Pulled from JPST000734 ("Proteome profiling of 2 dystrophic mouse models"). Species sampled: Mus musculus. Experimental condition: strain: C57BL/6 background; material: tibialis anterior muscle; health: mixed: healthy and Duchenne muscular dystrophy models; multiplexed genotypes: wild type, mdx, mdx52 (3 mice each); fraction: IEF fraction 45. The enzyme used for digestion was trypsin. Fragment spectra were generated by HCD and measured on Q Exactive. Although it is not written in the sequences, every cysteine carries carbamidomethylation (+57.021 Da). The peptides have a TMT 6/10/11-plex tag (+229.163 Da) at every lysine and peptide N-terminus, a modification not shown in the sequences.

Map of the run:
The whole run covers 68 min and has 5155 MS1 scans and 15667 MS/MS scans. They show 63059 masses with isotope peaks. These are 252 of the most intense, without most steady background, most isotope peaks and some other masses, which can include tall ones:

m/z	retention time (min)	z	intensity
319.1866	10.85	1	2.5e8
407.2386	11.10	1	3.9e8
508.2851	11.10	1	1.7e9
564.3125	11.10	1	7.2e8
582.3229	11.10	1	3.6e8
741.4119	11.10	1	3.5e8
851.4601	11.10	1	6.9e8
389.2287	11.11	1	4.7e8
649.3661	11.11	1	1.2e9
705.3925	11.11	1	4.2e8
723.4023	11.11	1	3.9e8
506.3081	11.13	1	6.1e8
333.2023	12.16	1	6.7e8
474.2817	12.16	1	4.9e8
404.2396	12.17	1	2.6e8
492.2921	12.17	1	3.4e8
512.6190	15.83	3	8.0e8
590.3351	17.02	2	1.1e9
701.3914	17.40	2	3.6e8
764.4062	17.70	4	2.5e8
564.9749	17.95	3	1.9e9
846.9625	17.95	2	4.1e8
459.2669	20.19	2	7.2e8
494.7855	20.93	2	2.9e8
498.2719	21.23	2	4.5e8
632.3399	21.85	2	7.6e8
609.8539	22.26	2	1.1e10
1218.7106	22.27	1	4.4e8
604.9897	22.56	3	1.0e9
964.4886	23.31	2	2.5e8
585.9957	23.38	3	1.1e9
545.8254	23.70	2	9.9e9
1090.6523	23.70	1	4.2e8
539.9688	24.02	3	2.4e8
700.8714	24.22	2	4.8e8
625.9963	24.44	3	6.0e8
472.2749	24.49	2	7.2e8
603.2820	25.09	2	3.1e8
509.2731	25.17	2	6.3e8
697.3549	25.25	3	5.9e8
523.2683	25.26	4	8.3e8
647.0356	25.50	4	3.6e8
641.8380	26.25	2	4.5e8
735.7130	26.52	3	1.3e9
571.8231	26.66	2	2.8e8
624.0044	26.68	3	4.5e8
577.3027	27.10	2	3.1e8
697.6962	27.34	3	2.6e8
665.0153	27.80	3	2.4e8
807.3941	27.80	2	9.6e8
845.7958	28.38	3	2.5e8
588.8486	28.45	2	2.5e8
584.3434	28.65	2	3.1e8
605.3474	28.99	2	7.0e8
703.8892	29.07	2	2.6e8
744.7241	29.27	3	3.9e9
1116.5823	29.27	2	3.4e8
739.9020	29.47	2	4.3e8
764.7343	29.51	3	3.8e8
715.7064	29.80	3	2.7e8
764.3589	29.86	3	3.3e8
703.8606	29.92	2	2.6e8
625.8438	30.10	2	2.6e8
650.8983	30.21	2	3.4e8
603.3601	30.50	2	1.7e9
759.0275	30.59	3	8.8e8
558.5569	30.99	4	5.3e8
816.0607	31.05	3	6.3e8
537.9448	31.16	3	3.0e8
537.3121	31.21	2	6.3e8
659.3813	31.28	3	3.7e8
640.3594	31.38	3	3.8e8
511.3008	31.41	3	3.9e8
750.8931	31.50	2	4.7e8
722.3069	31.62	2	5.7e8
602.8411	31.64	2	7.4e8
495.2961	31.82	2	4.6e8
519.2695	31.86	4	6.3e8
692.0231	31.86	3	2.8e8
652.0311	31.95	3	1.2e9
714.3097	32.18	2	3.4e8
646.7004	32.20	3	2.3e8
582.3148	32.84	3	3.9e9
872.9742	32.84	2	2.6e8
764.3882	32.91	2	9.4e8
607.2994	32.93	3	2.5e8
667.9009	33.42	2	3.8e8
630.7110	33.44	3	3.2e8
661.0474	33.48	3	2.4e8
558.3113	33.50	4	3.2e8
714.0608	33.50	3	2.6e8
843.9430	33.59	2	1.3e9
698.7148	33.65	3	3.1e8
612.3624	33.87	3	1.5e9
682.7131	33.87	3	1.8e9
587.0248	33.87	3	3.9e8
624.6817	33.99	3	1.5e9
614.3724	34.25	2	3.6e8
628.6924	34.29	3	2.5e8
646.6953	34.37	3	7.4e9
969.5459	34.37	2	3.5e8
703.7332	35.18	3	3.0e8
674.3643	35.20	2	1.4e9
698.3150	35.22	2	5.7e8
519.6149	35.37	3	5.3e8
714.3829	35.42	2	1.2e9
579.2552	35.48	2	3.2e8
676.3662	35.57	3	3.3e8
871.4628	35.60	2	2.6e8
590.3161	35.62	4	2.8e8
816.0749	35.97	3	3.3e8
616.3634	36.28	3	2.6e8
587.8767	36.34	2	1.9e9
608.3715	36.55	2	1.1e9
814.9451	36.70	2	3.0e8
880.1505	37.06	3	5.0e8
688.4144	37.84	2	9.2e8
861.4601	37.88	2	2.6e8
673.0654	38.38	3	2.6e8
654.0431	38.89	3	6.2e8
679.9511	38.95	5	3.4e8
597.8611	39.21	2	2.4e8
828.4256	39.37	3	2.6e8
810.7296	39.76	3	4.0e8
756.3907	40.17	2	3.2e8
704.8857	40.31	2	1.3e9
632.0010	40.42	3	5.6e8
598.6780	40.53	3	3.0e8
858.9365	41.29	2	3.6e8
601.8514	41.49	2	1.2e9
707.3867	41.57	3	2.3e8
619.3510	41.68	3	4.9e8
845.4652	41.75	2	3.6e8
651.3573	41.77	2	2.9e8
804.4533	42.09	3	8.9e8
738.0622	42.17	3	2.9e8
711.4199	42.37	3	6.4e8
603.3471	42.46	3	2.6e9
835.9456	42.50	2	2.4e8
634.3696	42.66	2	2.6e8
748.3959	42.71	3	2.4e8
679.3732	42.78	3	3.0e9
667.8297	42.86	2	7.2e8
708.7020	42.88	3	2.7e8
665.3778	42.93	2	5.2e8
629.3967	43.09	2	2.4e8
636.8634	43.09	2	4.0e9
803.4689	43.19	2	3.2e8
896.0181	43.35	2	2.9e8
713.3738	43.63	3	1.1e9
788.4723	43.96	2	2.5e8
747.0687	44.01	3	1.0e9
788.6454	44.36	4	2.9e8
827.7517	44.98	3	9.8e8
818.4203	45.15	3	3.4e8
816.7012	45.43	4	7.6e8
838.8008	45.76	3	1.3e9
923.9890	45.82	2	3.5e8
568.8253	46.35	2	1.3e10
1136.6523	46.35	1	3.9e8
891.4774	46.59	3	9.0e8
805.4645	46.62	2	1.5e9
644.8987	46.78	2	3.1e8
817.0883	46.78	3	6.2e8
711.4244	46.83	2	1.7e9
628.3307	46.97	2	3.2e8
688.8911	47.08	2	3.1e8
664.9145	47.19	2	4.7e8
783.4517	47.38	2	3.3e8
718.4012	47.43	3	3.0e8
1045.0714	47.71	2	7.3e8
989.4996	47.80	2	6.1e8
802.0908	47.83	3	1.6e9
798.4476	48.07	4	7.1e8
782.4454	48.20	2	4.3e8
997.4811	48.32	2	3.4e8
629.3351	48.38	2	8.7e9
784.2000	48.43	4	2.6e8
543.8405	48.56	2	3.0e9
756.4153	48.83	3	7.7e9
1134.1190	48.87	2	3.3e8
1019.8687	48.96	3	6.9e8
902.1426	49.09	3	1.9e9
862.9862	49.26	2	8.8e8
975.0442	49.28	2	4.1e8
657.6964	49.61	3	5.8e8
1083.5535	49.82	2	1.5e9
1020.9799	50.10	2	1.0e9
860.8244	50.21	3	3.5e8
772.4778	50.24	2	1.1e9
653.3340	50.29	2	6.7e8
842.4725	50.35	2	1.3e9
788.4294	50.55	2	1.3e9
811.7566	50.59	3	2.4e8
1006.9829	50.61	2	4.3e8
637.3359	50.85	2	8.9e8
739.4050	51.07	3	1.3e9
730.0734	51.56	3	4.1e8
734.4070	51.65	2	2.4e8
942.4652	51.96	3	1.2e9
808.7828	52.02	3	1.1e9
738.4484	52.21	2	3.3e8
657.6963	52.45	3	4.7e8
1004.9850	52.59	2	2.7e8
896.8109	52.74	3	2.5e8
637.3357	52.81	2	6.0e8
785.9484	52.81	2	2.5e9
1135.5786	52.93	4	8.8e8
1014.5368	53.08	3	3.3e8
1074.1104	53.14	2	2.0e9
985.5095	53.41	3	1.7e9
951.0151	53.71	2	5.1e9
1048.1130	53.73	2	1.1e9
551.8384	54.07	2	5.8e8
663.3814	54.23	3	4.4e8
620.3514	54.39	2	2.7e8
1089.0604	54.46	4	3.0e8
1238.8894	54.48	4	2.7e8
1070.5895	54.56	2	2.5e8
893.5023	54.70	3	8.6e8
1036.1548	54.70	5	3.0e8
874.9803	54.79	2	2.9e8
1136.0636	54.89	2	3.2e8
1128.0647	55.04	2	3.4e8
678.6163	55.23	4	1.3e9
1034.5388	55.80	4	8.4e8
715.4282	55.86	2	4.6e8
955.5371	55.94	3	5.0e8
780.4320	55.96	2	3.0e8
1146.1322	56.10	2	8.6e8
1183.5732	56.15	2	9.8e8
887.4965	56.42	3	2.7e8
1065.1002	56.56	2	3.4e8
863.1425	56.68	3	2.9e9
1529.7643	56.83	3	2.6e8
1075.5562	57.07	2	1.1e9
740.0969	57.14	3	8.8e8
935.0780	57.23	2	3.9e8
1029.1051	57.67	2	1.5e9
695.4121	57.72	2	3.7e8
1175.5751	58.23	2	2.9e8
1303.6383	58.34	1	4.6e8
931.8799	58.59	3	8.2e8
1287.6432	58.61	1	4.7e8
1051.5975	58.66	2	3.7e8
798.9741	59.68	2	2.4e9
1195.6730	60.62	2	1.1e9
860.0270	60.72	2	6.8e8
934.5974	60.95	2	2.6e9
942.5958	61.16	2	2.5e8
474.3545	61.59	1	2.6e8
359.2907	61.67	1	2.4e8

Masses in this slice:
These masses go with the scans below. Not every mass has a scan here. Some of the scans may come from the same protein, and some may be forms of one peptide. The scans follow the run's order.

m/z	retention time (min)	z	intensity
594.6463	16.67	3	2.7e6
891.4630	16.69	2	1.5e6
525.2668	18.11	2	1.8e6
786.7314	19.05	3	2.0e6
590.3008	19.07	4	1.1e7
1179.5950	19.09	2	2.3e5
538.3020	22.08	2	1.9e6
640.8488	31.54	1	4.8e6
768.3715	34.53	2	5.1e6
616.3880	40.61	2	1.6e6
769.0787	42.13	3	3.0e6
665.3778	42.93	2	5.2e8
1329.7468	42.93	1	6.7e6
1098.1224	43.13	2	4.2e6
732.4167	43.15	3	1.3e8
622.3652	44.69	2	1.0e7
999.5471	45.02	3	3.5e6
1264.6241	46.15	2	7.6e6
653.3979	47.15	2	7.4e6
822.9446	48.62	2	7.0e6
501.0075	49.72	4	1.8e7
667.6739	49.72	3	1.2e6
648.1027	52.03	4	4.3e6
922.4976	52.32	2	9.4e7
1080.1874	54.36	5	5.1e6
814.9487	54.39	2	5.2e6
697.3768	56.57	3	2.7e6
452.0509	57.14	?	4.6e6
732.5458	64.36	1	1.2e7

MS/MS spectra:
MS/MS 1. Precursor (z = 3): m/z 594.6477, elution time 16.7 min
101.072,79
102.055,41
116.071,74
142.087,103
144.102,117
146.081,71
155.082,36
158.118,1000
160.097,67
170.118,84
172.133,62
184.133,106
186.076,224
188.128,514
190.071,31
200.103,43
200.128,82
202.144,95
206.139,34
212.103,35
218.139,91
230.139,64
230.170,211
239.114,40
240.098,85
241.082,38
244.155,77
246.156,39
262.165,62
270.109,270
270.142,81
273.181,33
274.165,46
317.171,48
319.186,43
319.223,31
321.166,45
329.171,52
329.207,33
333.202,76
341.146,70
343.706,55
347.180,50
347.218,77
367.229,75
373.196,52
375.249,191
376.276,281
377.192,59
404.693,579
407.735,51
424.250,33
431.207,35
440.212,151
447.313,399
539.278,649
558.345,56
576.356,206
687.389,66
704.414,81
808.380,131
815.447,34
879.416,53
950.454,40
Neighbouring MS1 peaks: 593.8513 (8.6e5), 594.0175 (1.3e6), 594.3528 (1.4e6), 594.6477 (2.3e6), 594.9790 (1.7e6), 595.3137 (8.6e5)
Assigned peaks:
Q immonium: 101.072
E immonium: 102.055
tag ion: 230.170
internal GDP: 270.109
b3^2: 270.142
internal PGDA: 341.146
y4-H2O^2: 343.706
b5^2: 347.180
b1: 367.229
y1: 376.276
b6^2: 404.693
y5-H2O^2: 407.735
b2: 424.250
b7-H2O^2: 431.207
b7^2: 440.212
y2: 447.313
b3: 539.278
y3-H2O: 558.345
y3: 576.356
y4-NH3: 687.389
y4: 704.414
b6: 808.380
y5-NH3: 815.447
b7: 879.416
b8: 950.454
First choice: HGDPGDAAQQEAK (0.99)
Source protein: Programmed cell death protein 5 (Pdcd5, P56812)

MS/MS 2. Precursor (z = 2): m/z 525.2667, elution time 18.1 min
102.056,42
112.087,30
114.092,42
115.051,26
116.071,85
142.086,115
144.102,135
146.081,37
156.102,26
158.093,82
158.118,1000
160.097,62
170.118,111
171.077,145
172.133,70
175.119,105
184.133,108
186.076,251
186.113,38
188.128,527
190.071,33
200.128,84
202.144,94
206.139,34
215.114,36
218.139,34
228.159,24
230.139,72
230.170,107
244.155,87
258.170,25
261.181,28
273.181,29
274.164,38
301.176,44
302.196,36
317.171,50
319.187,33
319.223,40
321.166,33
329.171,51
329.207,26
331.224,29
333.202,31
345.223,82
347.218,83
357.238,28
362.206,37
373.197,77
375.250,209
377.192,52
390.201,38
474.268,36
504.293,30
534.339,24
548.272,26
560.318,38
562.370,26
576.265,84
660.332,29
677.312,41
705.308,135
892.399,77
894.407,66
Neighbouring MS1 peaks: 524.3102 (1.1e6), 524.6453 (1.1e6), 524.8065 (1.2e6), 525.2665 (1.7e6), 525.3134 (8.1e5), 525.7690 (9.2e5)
Assigned peaks:
E immonium: 102.056
R-NH3 immonium: 112.087
y1-NH3: 158.093
y1: 175.119
y2-NH3: 215.114
tag ion: 230.170
y3: 345.223
a1: 362.206
b1: 390.201
y4: 474.268
a3: 548.272
b3: 576.265
y6: 660.332
a4: 677.312
b4: 705.308
First choice: CGEELGR (0.90)
Source protein: 26S proteasome non-ATPase regulatory subunit 8 (Psmd8, Q9CX56)

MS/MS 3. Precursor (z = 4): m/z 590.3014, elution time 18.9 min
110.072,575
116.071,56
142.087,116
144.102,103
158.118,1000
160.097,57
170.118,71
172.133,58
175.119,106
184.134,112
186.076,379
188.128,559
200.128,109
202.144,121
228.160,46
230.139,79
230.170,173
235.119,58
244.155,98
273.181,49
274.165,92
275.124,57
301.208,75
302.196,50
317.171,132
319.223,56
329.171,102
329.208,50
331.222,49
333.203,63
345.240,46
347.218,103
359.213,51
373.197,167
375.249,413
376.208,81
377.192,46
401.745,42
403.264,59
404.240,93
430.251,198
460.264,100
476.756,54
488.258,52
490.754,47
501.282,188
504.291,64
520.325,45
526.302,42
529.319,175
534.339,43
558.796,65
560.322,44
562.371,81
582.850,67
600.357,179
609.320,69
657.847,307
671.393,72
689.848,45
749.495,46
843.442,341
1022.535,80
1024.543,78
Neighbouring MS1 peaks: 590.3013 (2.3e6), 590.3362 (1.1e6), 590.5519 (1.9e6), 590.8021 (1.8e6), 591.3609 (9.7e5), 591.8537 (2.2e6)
Assigned peaks:
H immonium: 110.072
y1: 175.119
tag ion: 230.170
b1: 301.208
b2: 430.251
b8^2: 490.754
b3: 529.319
b4: 600.357
y10-CH4SO^2: 657.847
b5: 671.393
y10^2: 689.848
b7: 843.442
First choice: AEVAAGDHPTDAEM(ox)KGER (0.90)
Source protein: Peptidyl-prolyl cis-trans isomerase FKBP4 (Fkbp4, P30416)

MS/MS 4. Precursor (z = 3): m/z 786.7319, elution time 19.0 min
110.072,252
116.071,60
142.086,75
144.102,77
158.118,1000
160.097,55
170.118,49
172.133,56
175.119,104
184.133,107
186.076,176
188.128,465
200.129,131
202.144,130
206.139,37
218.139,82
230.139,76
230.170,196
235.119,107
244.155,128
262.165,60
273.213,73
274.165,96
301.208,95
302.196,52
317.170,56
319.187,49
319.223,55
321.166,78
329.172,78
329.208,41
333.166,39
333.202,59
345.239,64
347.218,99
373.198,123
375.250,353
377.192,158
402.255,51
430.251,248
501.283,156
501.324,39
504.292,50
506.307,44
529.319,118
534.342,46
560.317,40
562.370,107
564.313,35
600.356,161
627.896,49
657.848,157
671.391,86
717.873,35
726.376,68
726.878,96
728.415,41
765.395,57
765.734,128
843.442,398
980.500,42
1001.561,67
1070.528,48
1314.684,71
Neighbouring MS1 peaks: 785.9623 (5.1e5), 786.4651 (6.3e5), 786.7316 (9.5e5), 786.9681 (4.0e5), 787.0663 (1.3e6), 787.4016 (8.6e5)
The same neutral mass as scan 3, in a different charge state and at about the same time. The peaks in common include scan 3's b1, b2, b3, b4, b5, b7 and y1.
Assigned peaks:
H immonium: 110.072
y1: 175.119
tag ion: 230.170
a1: 273.213
b1: 301.208
a2: 402.255
b2: 430.251
a3: 501.324
b3: 529.319
b4: 600.356
b5: 671.391
b6: 728.415
prec-CH4SO^3: 765.395
prec-CH4SO^3 M+1: 765.734
b7: 843.442
b8: 980.500
y7-CH4SO: 1001.561
y10-CH4SO: 1314.684
First choice: AEVAAGDHPTDAEM(ox)KGER (0.99)
Source protein: Peptidyl-prolyl cis-trans isomerase FKBP4 (Fkbp4, P30416)

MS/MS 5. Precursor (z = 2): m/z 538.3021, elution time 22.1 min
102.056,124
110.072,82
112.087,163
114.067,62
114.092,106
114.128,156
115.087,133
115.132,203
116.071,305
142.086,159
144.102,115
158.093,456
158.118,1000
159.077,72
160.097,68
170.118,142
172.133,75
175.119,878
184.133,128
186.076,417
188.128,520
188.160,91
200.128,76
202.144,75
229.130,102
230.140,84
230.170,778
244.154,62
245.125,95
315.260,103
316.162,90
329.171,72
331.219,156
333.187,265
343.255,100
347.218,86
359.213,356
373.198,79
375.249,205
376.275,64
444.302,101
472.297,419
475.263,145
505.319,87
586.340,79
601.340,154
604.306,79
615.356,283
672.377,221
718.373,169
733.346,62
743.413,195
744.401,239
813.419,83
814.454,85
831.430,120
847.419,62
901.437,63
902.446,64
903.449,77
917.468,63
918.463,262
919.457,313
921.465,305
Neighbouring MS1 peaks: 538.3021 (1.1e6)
Assigned peaks:
E immonium: 102.056
R-NH3 immonium: 112.087
y1-NH3: 158.093
y1: 175.119
y5-H2O^2: 229.130
tag ion: 230.170
y2-NH3: 245.125
a1: 315.260
y3-NH3: 316.162
y3: 333.187
b1: 343.255
a2: 444.302
b2: 472.297
y5: 475.263
b3: 601.340
y6: 604.306
b4: 672.377
y7: 733.346
b5: 743.413
b6: 814.454
First choice: IEEAAASR (0.99)
Source protein: Papilin (Papln, Q9EPX2)

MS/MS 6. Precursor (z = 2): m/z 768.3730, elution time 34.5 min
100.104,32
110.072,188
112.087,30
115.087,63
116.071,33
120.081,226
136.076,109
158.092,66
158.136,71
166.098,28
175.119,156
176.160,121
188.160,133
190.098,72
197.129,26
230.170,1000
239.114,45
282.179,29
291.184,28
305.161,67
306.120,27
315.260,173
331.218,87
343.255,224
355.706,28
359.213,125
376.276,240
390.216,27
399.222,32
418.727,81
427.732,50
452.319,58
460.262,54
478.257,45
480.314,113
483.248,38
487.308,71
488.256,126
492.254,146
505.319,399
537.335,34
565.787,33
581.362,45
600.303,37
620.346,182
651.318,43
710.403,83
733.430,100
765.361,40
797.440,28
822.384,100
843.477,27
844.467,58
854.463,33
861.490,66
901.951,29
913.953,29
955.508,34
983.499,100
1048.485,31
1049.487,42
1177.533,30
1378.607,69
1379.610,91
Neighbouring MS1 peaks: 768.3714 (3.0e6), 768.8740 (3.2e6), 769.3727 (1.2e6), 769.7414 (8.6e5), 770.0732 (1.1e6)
Assigned peaks:
R-NH3 immonium: 112.087
F immonium: 120.081
Y immonium: 136.076
y1-NH3: 158.092
y1: 175.119
tag ion: 230.170
y2-NH3: 305.161
a1: 331.218
b1: 359.213
a2: 460.262
b2: 488.256
b3: 651.318
b4: 765.361
b5: 822.384
y9: 1048.485
y10: 1177.533
First choice: EEYNGYTGAFR (0.99)
Source protein: Serotransferrin (Tf, Q921I1)

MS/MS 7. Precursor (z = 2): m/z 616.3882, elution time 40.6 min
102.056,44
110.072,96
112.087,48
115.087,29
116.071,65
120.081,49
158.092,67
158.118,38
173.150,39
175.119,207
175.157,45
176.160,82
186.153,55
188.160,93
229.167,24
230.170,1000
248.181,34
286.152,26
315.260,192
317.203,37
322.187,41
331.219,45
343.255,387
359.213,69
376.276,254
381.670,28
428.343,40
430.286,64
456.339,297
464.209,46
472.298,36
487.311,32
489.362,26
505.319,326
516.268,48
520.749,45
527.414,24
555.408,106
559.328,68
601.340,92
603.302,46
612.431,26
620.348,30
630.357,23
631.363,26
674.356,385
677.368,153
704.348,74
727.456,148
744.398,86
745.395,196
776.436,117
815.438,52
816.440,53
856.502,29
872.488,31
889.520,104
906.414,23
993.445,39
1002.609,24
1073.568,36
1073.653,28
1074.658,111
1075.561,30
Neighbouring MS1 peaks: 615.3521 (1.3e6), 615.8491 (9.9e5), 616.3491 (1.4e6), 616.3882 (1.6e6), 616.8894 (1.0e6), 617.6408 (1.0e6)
Assigned peaks:
E immonium: 102.056
tag ion: 230.170
a1: 315.260
b1: 343.255
y1: 376.276
a2: 428.343
b2: 456.339
y2-H2O: 487.311
y2: 505.319
a3: 527.414
b3: 555.408
b4: 612.431
y3: 620.348
y4: 677.368
b5: 727.456
y5: 776.436
b6: 856.502
y6-NH3: 872.488
y6: 889.520
First choice: LLVGDEK (0.99)
Source protein: WD repeat- and FYVE domain-containing protein 4 (Wdfy4, E9Q2M9)

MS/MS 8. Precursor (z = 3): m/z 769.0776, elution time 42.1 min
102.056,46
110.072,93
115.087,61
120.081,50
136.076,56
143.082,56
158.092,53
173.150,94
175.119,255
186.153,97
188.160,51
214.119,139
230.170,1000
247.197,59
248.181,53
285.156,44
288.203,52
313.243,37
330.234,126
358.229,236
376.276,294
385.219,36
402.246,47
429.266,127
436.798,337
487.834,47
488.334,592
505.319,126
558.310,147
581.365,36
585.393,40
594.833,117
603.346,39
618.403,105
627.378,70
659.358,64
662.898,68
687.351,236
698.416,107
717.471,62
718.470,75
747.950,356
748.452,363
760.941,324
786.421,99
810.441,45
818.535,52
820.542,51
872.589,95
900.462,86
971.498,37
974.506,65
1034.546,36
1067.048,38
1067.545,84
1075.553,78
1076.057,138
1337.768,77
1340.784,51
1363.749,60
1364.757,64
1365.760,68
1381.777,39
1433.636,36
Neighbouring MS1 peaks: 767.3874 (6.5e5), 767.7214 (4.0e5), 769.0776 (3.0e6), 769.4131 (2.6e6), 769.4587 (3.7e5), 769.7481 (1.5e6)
Assigned peaks:
E immonium: 102.056
y1-NH3: 158.092
y1: 175.119
tag ion: 230.170
internal VNA: 285.156
y2: 288.203
a1: 330.234
b1: 358.229
y3-NH3: 385.219
y3: 402.246
b2: 429.266
y5^2: 436.798
b3: 558.310
internal KLN: 585.393
y7-NH3^2: 594.833
y7^2: 603.346
y8-NH3^2: 659.358
b4: 687.351
b5: 786.421
y5: 872.589
b6: 900.462
b7: 971.498
y14^2: 974.506
b10: 1433.636
First choice: QAEEVNAEW(diox)DKLNLR (0.90)
Source protein: Dystrophin (Dmd, P11531)

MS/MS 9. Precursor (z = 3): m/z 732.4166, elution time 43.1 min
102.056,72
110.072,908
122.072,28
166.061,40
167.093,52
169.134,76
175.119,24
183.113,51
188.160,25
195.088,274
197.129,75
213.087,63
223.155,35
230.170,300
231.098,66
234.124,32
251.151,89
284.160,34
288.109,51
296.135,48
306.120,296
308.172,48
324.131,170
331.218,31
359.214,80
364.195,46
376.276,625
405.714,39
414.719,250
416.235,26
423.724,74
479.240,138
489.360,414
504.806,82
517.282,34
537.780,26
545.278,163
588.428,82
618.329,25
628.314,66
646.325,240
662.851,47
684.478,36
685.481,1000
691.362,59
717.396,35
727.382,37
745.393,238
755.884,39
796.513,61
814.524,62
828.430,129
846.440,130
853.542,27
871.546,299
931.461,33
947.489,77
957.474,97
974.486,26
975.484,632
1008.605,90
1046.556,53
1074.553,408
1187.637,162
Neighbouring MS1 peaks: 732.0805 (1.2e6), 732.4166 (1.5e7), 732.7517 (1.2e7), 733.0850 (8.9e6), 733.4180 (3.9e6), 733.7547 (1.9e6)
Assigned peaks:
E immonium: 102.056
H immonium: 110.072
internal HG-CO: 167.093
internal PV-CO: 169.134
internal HG: 195.088
internal PV: 197.129
internal ET-H2O: 213.087
internal IH-CO: 223.155
tag ion: 230.170
internal ET: 231.098
internal IH: 251.151
internal HGE-H2O: 306.120
internal IHG: 308.172
internal HGE: 324.131
a1: 331.218
b1: 359.214
y1: 376.276
b2: 416.235
y2: 489.360
y7^2: 504.806
a3: 517.282
b3: 545.278
y3: 588.428
a4: 618.329
b4-H2O: 628.314
b4: 646.325
b10^2: 662.851
y4: 685.481
b11^2: 691.362
a5: 717.396
b5-H2O: 727.382
b5: 745.393
b12^2: 755.884
y5-H2O: 796.513
y5: 814.524
b6-H2O: 828.430
b6: 846.440
y6-H2O: 853.542
y6: 871.546
a7: 947.489
b7-H2O: 957.474
b7: 975.484
y7: 1008.605
a8: 1046.556
b8: 1074.553
b9: 1187.637
First choice: EGETVTEVIHGEPVIK (0.99)
Source protein: Periostin (Postn, Q62009)

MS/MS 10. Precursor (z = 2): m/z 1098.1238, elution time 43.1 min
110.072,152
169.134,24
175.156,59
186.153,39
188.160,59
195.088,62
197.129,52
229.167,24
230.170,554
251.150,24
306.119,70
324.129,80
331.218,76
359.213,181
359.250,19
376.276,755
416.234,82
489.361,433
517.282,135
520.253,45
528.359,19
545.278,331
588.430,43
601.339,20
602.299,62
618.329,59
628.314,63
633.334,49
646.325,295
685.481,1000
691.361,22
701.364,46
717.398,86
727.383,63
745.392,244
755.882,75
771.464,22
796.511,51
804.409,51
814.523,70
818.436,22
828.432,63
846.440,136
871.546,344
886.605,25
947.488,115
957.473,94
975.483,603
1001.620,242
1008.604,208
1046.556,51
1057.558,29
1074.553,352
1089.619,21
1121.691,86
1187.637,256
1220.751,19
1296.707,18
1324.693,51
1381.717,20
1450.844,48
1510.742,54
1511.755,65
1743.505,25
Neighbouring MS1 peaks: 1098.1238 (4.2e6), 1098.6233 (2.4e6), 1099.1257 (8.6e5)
The same neutral mass as scan 9, at another charge and at about the same time. Recurring here: scan 9's b12^2, y1, y2, y3, y4, y5, y6 and y7.
Assigned peaks:
H immonium: 110.072
internal PV-CO: 169.134
internal HG: 195.088
internal PV: 197.129
tag ion: 230.170
internal IH: 251.150
internal HGE-H2O: 306.119
internal HGE: 324.129
a1: 331.218
b1: 359.213
y1-NH3: 359.250
y1: 376.276
b2: 416.234
y2: 489.361
a3: 517.282
b3: 545.278
y3: 588.430
a4: 618.329
b4-H2O: 628.314
b4: 646.325
y4: 685.481
b11^2: 691.361
a5: 717.398
b5-H2O: 727.383
b5: 745.392
b12^2: 755.882
y5-H2O: 796.511
b13^2: 804.409
y5: 814.523
b6-H2O: 828.432
b6: 846.440
y6: 871.546
a7: 947.488
b7-H2O: 957.473
b7: 975.483
y7: 1008.604
a8: 1046.556
b8: 1074.553
y8: 1121.691
b9: 1187.637
y9: 1220.751
a10: 1296.707
b10: 1324.693
b11: 1381.717
y11: 1450.844
First choice: EGETVTEVIHGEPVIK (0.99)
Source protein: Periostin (Postn, Q62009)

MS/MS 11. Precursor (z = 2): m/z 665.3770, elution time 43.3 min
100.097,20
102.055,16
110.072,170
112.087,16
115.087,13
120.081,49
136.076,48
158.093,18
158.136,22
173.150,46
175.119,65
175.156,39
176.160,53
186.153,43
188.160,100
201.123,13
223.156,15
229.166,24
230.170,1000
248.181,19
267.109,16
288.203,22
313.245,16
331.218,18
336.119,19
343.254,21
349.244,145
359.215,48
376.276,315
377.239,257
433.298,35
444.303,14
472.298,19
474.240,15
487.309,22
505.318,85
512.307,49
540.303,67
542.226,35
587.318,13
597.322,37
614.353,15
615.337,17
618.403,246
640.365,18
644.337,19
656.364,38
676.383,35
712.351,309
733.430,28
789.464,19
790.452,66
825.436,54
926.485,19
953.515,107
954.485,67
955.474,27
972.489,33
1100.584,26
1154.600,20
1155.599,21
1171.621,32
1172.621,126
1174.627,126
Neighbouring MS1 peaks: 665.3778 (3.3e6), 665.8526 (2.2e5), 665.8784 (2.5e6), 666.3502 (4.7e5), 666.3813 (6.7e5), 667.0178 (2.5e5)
Assigned peaks:
E immonium: 102.055
F immonium: 120.081
Y immonium: 136.076
tag ion: 230.170
internal YGD: 336.119
a1: 349.244
y1: 376.276
b1: 377.239
y2-H2O: 487.309
y2: 505.318
a2: 512.307
b2: 540.303
b3: 597.322
y3: 618.403
b4: 712.351
y4: 733.430
y5: 790.452
b5: 825.436
a6: 926.485
y6: 953.515
b6: 954.485
First choice: FYGDLEK (0.99)
Source protein: Calreticulin (Calr, P14211)

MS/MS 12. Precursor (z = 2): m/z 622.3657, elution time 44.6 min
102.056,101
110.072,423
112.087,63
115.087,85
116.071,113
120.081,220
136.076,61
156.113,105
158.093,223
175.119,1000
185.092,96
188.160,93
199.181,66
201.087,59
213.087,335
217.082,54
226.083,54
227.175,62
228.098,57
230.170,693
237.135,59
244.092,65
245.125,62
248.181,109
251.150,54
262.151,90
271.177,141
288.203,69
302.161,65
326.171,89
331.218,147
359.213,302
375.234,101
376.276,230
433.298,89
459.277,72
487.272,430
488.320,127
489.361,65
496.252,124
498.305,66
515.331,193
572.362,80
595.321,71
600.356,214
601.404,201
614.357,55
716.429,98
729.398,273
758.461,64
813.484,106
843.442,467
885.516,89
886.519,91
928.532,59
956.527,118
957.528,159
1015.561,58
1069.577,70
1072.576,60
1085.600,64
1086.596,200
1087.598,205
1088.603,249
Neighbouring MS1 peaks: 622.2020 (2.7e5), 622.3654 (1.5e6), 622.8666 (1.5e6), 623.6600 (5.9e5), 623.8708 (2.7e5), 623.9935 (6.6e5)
Assigned peaks:
E immonium: 102.056
R-NH3 immonium: 112.087
y1-NH3: 158.093
y1: 175.119
tag ion: 230.170
y2-NH3: 271.177
y2: 288.203
a1: 331.218
b1: 359.213
a2: 459.277
b2: 487.272
y4-NH3: 498.305
y4: 515.331
a3: 572.362
b3: 600.356
b4: 729.398
b5: 843.442
y7: 885.516
y7 M+1: 886.519
a6: 928.532
b6: 956.527
First choice: EQIENLLR (0.99)
Source protein: DNA mismatch repair protein Msh3 (Msh3, P13705) (or a close relative)

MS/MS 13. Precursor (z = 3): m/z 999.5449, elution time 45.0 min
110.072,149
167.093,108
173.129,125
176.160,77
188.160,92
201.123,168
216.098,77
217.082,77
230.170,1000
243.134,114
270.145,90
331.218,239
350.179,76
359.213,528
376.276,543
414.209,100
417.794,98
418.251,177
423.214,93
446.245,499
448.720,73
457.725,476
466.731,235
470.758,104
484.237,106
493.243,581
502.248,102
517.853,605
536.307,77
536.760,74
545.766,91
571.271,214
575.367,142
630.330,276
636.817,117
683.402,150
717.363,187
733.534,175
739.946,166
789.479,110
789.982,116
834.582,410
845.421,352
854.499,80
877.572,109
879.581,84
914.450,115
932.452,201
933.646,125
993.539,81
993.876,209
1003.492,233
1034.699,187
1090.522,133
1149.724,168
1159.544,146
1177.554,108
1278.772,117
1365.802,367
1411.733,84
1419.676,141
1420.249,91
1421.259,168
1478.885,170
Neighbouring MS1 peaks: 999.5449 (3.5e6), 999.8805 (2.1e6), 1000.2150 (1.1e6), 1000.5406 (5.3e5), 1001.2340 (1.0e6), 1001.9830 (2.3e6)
Assigned peaks:
internal SL-CO: 173.129
internal SL: 201.123
internal SQ: 216.098
internal SE: 217.082
tag ion: 230.170
internal LE: 243.134
a1: 331.218
b1: 359.213
y1: 376.276
y3^2: 417.794
a2: 418.251
b2: 446.245
y5^2: 517.853
y6^2: 575.367
b4: 630.330
y8^2: 683.402
b5: 717.363
y2: 733.534
y9^2: 739.946
y10^2: 789.479
y10^2 M+1: 789.982
y3: 834.582
b6: 845.421
b7-H2O: 914.450
b7: 932.452
y4: 933.646
prec-H2O^3: 993.539
prec-NH3^3: 993.876
b8: 1003.492
y5: 1034.699
b9: 1090.522
y6: 1149.724
b10-H2O: 1159.544
b10: 1177.554
y7: 1278.772
y8: 1365.802
b12: 1419.676
y9: 1478.885
First choice: ESPSSQSASSLEVLSEDTVTKK (0.99)
Source protein: Nascent polypeptide-associated complex subunit alpha, muscle-specific form (Naca, P70670)

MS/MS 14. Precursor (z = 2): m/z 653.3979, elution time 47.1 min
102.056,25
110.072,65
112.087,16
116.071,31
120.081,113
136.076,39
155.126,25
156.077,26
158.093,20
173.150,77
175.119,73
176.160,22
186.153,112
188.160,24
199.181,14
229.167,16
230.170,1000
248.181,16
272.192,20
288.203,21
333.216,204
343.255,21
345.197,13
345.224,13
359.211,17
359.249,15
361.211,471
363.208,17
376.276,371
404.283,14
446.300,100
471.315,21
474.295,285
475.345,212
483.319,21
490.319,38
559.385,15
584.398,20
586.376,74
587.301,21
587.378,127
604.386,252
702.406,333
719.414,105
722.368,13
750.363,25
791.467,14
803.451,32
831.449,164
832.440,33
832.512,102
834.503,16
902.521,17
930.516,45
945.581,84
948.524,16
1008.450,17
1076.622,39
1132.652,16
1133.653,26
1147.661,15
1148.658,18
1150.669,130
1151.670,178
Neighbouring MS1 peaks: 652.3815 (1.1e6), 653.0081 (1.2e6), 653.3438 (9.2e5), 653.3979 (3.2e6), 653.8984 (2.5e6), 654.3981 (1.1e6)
Assigned peaks:
E immonium: 102.056
tag ion: 230.170
a1: 333.216
y1-NH3: 359.249
b1: 361.211
y1: 376.276
a2: 446.300
b2: 474.295
y2: 475.345
a3: 559.385
y3-H2O: 586.376
b3: 587.378
y3: 604.386
b4: 702.406
y4: 719.414
a5: 803.451
b5: 831.449
a6: 902.521
b6: 930.516
y6: 945.581
First choice: MILDEVK (0.99)
Source protein: Dystrophin (Dmd, P11531)

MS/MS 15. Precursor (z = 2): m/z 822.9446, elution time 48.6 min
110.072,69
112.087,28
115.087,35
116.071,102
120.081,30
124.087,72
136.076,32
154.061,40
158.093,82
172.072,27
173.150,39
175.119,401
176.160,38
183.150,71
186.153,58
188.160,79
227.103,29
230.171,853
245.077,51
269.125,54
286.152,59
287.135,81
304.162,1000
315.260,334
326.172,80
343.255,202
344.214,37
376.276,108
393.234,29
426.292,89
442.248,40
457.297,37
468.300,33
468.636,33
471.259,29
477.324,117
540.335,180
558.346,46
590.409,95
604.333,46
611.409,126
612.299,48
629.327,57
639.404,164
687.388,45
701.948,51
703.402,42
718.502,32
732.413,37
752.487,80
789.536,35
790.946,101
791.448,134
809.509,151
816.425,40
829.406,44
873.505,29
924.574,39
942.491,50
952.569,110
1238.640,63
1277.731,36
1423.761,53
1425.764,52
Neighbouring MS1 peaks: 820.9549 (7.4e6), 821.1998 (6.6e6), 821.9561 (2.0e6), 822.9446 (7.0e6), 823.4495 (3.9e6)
Assigned peaks:
R-NH3 immonium: 112.087
y1-NH3: 158.093
y1: 175.119
tag ion: 230.171
y2-H2O: 286.152
y2-NH3: 287.135
y2: 304.162
a1: 315.260
internal PID: 326.172
b1: 343.255
b2-CH4SO: 426.292
b3-CH4SO: 540.335
b3: 604.333
y5-NH3: 612.299
y5: 629.327
b4-CH4SO: 639.404
b4: 703.402
b5-CH4SO: 752.487
prec-CH4SO^2: 790.946
prec-CH4SO^2 M+1: 791.448
b6-CH4SO: 809.509
y7: 829.406
b6: 873.505
y8: 942.491
b7-CH4SO: 952.569
y11-CH4SO: 1238.640
b10-CH4SO: 1277.731
First choice: IM(ox)NVIGE(me)PIDER (0.90)
Source protein: ATP synthase F(1) complex catalytic subunit beta, mitochondrial (Atp5f1b, P56480)

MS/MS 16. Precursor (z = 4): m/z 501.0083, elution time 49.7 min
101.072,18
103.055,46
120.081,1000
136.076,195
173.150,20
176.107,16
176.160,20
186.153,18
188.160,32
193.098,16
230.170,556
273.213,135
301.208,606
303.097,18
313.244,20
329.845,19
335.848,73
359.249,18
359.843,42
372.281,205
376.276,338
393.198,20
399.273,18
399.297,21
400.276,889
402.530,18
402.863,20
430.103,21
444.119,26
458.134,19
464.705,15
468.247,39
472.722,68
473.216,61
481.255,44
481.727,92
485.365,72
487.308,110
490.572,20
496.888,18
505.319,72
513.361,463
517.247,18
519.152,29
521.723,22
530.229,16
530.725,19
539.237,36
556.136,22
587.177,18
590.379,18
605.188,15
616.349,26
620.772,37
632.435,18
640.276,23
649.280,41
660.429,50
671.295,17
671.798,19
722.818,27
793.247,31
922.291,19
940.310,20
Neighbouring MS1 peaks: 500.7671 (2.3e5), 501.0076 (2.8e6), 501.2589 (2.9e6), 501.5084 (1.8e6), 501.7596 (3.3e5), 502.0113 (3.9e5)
Assigned peaks:
Q immonium: 101.072
F immonium: 120.081
Y immonium: 136.076
tag ion: 230.170
a1: 273.213
b1: 301.208
y1-NH3: 359.249
a2: 372.281
y1: 376.276
b2: 400.276
a3: 485.365
y2-H2O: 487.308
y2: 505.319
b3: 513.361
y6-H2O^2: 530.229
y6-NH3^2: 530.725
y6^2: 539.237
y3-NH3: 616.349
y7^2: 620.772
a4: 632.435
b4: 660.429
y8^2: 671.295
y8^2 M+1: 671.798
First choice: AVLFTYDQYQEK with a calcium ion in place of two protons (+37.947 Da) (unlocalised) (0.90)
Source protein: Adiponectin (Adipoq, Q60994)

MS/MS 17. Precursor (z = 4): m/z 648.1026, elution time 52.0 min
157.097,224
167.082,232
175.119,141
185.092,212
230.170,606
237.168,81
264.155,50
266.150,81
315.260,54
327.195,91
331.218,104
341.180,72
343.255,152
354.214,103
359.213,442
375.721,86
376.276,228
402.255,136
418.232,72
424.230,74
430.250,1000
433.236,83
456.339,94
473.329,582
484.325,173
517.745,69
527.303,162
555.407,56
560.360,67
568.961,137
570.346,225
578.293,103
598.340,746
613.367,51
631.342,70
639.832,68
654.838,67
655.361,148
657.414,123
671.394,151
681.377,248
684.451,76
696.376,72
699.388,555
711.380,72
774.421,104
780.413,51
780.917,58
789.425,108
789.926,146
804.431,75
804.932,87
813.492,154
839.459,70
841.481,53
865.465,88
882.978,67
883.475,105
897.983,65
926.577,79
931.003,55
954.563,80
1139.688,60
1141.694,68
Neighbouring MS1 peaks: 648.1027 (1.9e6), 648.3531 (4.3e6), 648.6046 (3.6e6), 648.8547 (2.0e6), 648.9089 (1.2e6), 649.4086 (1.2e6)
Assigned peaks:
internal VG: 157.097
internal PS-H2O: 167.082
internal PS: 185.092
tag ion: 230.170
y2^2: 237.168
a1: 331.218
internal APAT: 341.180
b1: 359.213
y1: 376.276
a2: 402.255
b2: 430.250
y2: 473.329
b3: 527.303
y3: 560.360
a4: 570.346
b4: 598.340
y4: 657.414
a5: 671.394
b5-H2O: 681.377
b5: 699.388
y14^2: 804.431
y14^2 M+1: 804.932
b7-H2O: 865.465
b7: 883.475
First choice: EAPATPSVGVIAVSGEISPSPK, carrying a calcium ion in place of two protons (+37.947 Da) at an undetermined site (0.90)
Source protein: Nascent polypeptide-associated complex subunit alpha, muscle-specific form (Naca, P70670)

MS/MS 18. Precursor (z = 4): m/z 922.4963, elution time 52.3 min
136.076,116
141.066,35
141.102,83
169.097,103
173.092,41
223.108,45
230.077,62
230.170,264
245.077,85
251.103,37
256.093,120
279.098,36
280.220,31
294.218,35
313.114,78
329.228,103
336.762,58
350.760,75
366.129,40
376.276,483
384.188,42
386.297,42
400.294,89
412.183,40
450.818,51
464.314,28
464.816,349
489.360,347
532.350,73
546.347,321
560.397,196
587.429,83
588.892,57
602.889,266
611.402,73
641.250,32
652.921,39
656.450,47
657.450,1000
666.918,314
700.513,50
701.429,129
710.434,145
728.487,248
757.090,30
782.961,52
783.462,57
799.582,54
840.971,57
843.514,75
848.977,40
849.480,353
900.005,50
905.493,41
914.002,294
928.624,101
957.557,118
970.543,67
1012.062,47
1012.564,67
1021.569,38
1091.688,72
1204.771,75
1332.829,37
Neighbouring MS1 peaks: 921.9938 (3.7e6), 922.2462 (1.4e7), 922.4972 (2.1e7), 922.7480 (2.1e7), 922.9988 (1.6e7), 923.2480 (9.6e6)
Assigned peaks:
internal GDG: 230.077
tag ion: 230.170
y4^2: 329.228
y1: 376.276
y2: 489.360
y3: 560.397
b2-H2O: 656.450
y4: 657.450
y5: 728.487
y6: 843.514
y7: 957.557
First choice: SKIVEFLQ(deam)SFDEITAMTGDGVNDAPALK isolated at M+2 (0.60); SKIVEFLQSFDEITAMTGDGVNDAPALK isolated at M+3 (0.25); SKIVEFLQSFDEITAMTGDGVN(deam)DAPALK isolated at M+2 (0.05)
Source protein: Sarcoplasmic/endoplasmic reticulum calcium ATPase 2 (Atp2a2, O55143)

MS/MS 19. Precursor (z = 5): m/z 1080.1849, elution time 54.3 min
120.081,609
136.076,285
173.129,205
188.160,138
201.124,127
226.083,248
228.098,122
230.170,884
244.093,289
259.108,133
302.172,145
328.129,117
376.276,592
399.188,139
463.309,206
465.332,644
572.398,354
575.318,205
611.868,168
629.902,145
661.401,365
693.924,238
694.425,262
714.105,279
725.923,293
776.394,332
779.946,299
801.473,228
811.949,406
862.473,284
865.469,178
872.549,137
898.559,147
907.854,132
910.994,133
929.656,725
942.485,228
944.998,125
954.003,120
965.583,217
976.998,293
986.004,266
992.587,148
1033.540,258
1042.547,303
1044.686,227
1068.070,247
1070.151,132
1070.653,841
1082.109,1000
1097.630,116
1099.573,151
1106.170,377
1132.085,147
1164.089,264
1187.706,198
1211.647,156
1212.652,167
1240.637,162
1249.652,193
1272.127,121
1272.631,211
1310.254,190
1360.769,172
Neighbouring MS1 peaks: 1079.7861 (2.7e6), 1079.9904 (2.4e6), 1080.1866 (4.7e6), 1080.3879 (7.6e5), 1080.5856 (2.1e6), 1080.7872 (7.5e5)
Assigned peaks:
F immonium: 120.081
Y immonium: 136.076
internal SL-CO: 173.129
internal SL: 201.124
internal NE-H2O: 226.083
tag ion: 230.170
internal NE: 244.093
internal SIT: 302.172
y1: 376.276
y4^2: 465.332
y3: 572.398
b6^2: 611.868
b7^2: 661.401
y13^3: 714.105
b8^2: 725.923
b5-CH4SO: 801.473
b10^2: 811.949
b11^2: 862.473
b5: 865.469
y9^2: 872.549
y4: 929.656
b12^2: 942.485
y11^2: 965.583
b13-H2O^2: 976.998
b13^2: 986.004
b14-H2O^2: 1033.540
b14^2: 1042.547
y5: 1044.686
y13^2: 1070.653
b15^2: 1099.573
y14^2: 1106.170
b16^2: 1164.089
y15^2: 1187.706
b18-H2O^2: 1272.127
b18-NH3^2: 1272.631
y18^2: 1310.254
y19^2: 1360.769
First choice: M(ox)FILDKVEGDTCSLNEFSITGSTYAPIGEVQKDDKPVK isolated at M+3 (0.98)
Source protein: Sarcoplasmic/endoplasmic reticulum calcium ATPase 2 (Atp2a2, O55143)

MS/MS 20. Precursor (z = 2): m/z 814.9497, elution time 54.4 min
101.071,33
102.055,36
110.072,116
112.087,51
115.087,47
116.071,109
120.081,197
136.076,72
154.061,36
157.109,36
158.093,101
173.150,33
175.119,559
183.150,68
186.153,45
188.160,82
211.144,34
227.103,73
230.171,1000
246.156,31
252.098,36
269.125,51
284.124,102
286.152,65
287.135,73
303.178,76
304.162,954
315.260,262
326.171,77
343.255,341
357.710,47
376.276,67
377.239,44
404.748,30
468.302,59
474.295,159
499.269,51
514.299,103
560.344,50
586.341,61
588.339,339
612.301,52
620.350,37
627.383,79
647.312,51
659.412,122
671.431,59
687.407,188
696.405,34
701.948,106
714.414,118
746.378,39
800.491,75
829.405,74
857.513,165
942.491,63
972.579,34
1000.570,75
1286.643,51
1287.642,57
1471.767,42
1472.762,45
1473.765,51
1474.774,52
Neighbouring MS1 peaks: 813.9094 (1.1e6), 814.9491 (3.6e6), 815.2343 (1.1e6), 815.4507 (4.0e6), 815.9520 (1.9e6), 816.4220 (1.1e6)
Relative to scan 15, the neutral mass is about 15.99 Da lighter. The peaks in common include scan 15's b1, y1, y2, y7 and y8. Moved by the same mass: scan 15's b3 to 588.339, b4 to 687.407, b6 to 857.513.
Assigned peaks:
E immonium: 102.055
R-NH3 immonium: 112.087
y1-H2O: 157.109
y1-NH3: 158.093
y1: 175.119
internal PI-CO: 183.150
internal PI: 211.144
tag ion: 230.171
y2-H2O: 286.152
y2-NH3: 287.135
y2: 304.162
a1: 315.260
internal PID: 326.171
b1: 343.255
b2: 474.295
a3: 560.344
b3: 588.339
y5-NH3: 612.301
a4: 659.412
b4: 687.407
b5: 800.491
y7: 829.405
b6: 857.513
y8: 942.491
a7: 972.579
b7: 1000.570
y11: 1286.643
y11 M+1: 1287.642
First choice: IMNVIGE(me)PIDER (0.90)
Source protein: ATP synthase F(1) complex catalytic subunit beta, mitochondrial (Atp5f1b, P56480)

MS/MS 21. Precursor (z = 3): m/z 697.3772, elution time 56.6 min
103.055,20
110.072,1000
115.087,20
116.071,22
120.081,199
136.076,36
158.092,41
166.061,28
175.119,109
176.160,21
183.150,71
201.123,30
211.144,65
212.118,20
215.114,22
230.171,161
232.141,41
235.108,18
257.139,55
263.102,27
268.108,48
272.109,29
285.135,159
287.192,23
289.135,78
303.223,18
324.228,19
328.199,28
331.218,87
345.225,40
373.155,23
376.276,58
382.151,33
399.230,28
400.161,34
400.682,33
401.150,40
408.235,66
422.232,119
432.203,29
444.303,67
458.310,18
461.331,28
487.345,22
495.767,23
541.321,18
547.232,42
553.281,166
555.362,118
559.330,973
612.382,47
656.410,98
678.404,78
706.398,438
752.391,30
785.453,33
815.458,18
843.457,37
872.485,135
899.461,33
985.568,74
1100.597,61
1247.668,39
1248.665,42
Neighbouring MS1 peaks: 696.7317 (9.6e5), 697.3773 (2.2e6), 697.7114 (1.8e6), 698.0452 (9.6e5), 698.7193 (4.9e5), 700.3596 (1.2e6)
Assigned peaks:
H immonium: 110.072
F immonium: 120.081
y1-NH3: 158.092
y1: 175.119
internal PI-CO: 183.150
internal IS: 201.123
internal PI: 211.144
y2-NH3: 215.114
tag ion: 230.171
y2: 232.141
internal DF-CO: 235.108
internal FH-CO: 257.139
internal DF: 263.102
internal FH: 285.135
a1: 303.223
internal PII: 324.228
y3-NH3: 328.199
b1: 331.218
y3: 345.225
internal DFH: 400.161
b5^2: 422.232
internal FHF: 432.203
b2: 444.303
y4: 458.310
b6^2: 495.767
b3-H2O: 541.321
internal DFHF: 547.232
b7^2: 553.281
y5: 555.362
b3: 559.330
y6: 656.410
a4: 678.404
b4: 706.398
y7: 785.453
a5: 815.458
b5: 843.457
y8: 872.485
y9: 985.568
y10: 1100.597
y11: 1247.668
y11 M+1: 1248.665
First choice: TLDFHFDISETPIIGR (0.99)
Source protein: Protein furry homolog (Fry, E9Q8I9)

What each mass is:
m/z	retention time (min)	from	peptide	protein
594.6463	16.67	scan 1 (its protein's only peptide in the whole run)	HGDPGDAAQQEAK	Pdcd5 (rests on one peptide)
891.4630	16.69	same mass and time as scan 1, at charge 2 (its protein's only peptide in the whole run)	HGDPGDAAQQEAK	Pdcd5 (rests on one peptide)
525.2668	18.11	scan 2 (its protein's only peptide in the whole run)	CGEELGR	Psmd8 (rests on one peptide)
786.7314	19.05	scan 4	AEVAAGDHPTDAEM(ox)KGER	Fkbp4
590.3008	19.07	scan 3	AEVAAGDHPTDAEM(ox)KGER	Fkbp4
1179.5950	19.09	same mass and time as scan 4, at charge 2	AEVAAGDHPTDAEM(ox)KGER	Fkbp4
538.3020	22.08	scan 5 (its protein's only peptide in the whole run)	IEEAAASR	Papln (rests on one peptide)
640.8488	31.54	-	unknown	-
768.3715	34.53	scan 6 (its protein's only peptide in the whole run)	EEYNGYTGAFR	Tf (rests on one peptide)
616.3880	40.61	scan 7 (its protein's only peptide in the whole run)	LLVGDEK	Wdfy4 (rests on one peptide)
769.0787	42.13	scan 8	QAEEVNAEW(diox)DKLNLR	Dmd
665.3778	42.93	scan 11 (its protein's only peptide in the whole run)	FYGDLEK	Calr (rests on one peptide)
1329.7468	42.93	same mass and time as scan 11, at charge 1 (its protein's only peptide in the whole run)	FYGDLEK	Calr (rests on one peptide)
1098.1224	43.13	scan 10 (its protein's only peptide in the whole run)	EGETVTEVIHGEPVIK	Postn (rests on one peptide)
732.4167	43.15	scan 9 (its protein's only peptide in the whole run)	EGETVTEVIHGEPVIK	Postn (rests on one peptide)
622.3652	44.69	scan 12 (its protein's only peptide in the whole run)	EQIENLLR	Msh3 (or a close relative) (rests on one peptide)
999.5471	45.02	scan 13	ESPSSQSASSLEVLSEDTVTKK	Naca
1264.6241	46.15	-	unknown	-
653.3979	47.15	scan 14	MILDEVK	Dmd
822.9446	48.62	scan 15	IM(ox)NVIGE(me)PIDER	Atp5f1b
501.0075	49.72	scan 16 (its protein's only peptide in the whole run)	AVLFTYDQYQEK + a calcium ion in place of two protons (+37.947 Da) (site open)	Adipoq (rests on one peptide)
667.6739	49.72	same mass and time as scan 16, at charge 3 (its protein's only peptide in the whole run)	AVLFTYDQYQEK with a calcium ion in place of two protons (+37.947 Da) (unlocalised)	Adipoq (rests on one peptide)
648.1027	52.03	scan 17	EAPATPSVGVIAVSGEISPSPK plus a calcium ion in place of two protons (+37.947 Da), site not determined	Naca
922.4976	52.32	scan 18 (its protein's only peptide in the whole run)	SKIVEFLQ(deam)SFDEITAMTGDGVNDAPALK isolated at M+2 (uncertain)	Atp2a2 (rests on one peptide)
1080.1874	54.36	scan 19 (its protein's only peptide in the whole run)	M(ox)FILDKVEGDTCSLNEFSITGSTYAPIGEVQKDDKPVK isolated at M+3	Atp2a2 (rests on one peptide)
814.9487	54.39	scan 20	IMNVIGE(me)PIDER	Atp5f1b
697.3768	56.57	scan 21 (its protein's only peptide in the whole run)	TLDFHFDISETPIIGR	Fry (rests on one peptide)
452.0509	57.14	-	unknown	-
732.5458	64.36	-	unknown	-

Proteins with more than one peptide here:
- Scans 8 and 14: 2 peptides of Dystrophin (Dmd, P11531). These scans cover residues 1478-1484 and 2900-2914 of its 3678 residues.
- Scans 13 and 17: 2 peptides of Nascent polypeptide-associated complex subunit alpha, muscle-specific form (Naca, P70670). These scans cover residues 518-539 and 1189-1210 of its 2187 residues.
- Scans 18 and 19: 2 peptides of Sarcoplasmic/endoplasmic reticulum calcium ATPase 2 (Atp2a2, O55143). These scans cover residues 366-403 and 684-711 of its 1044 residues.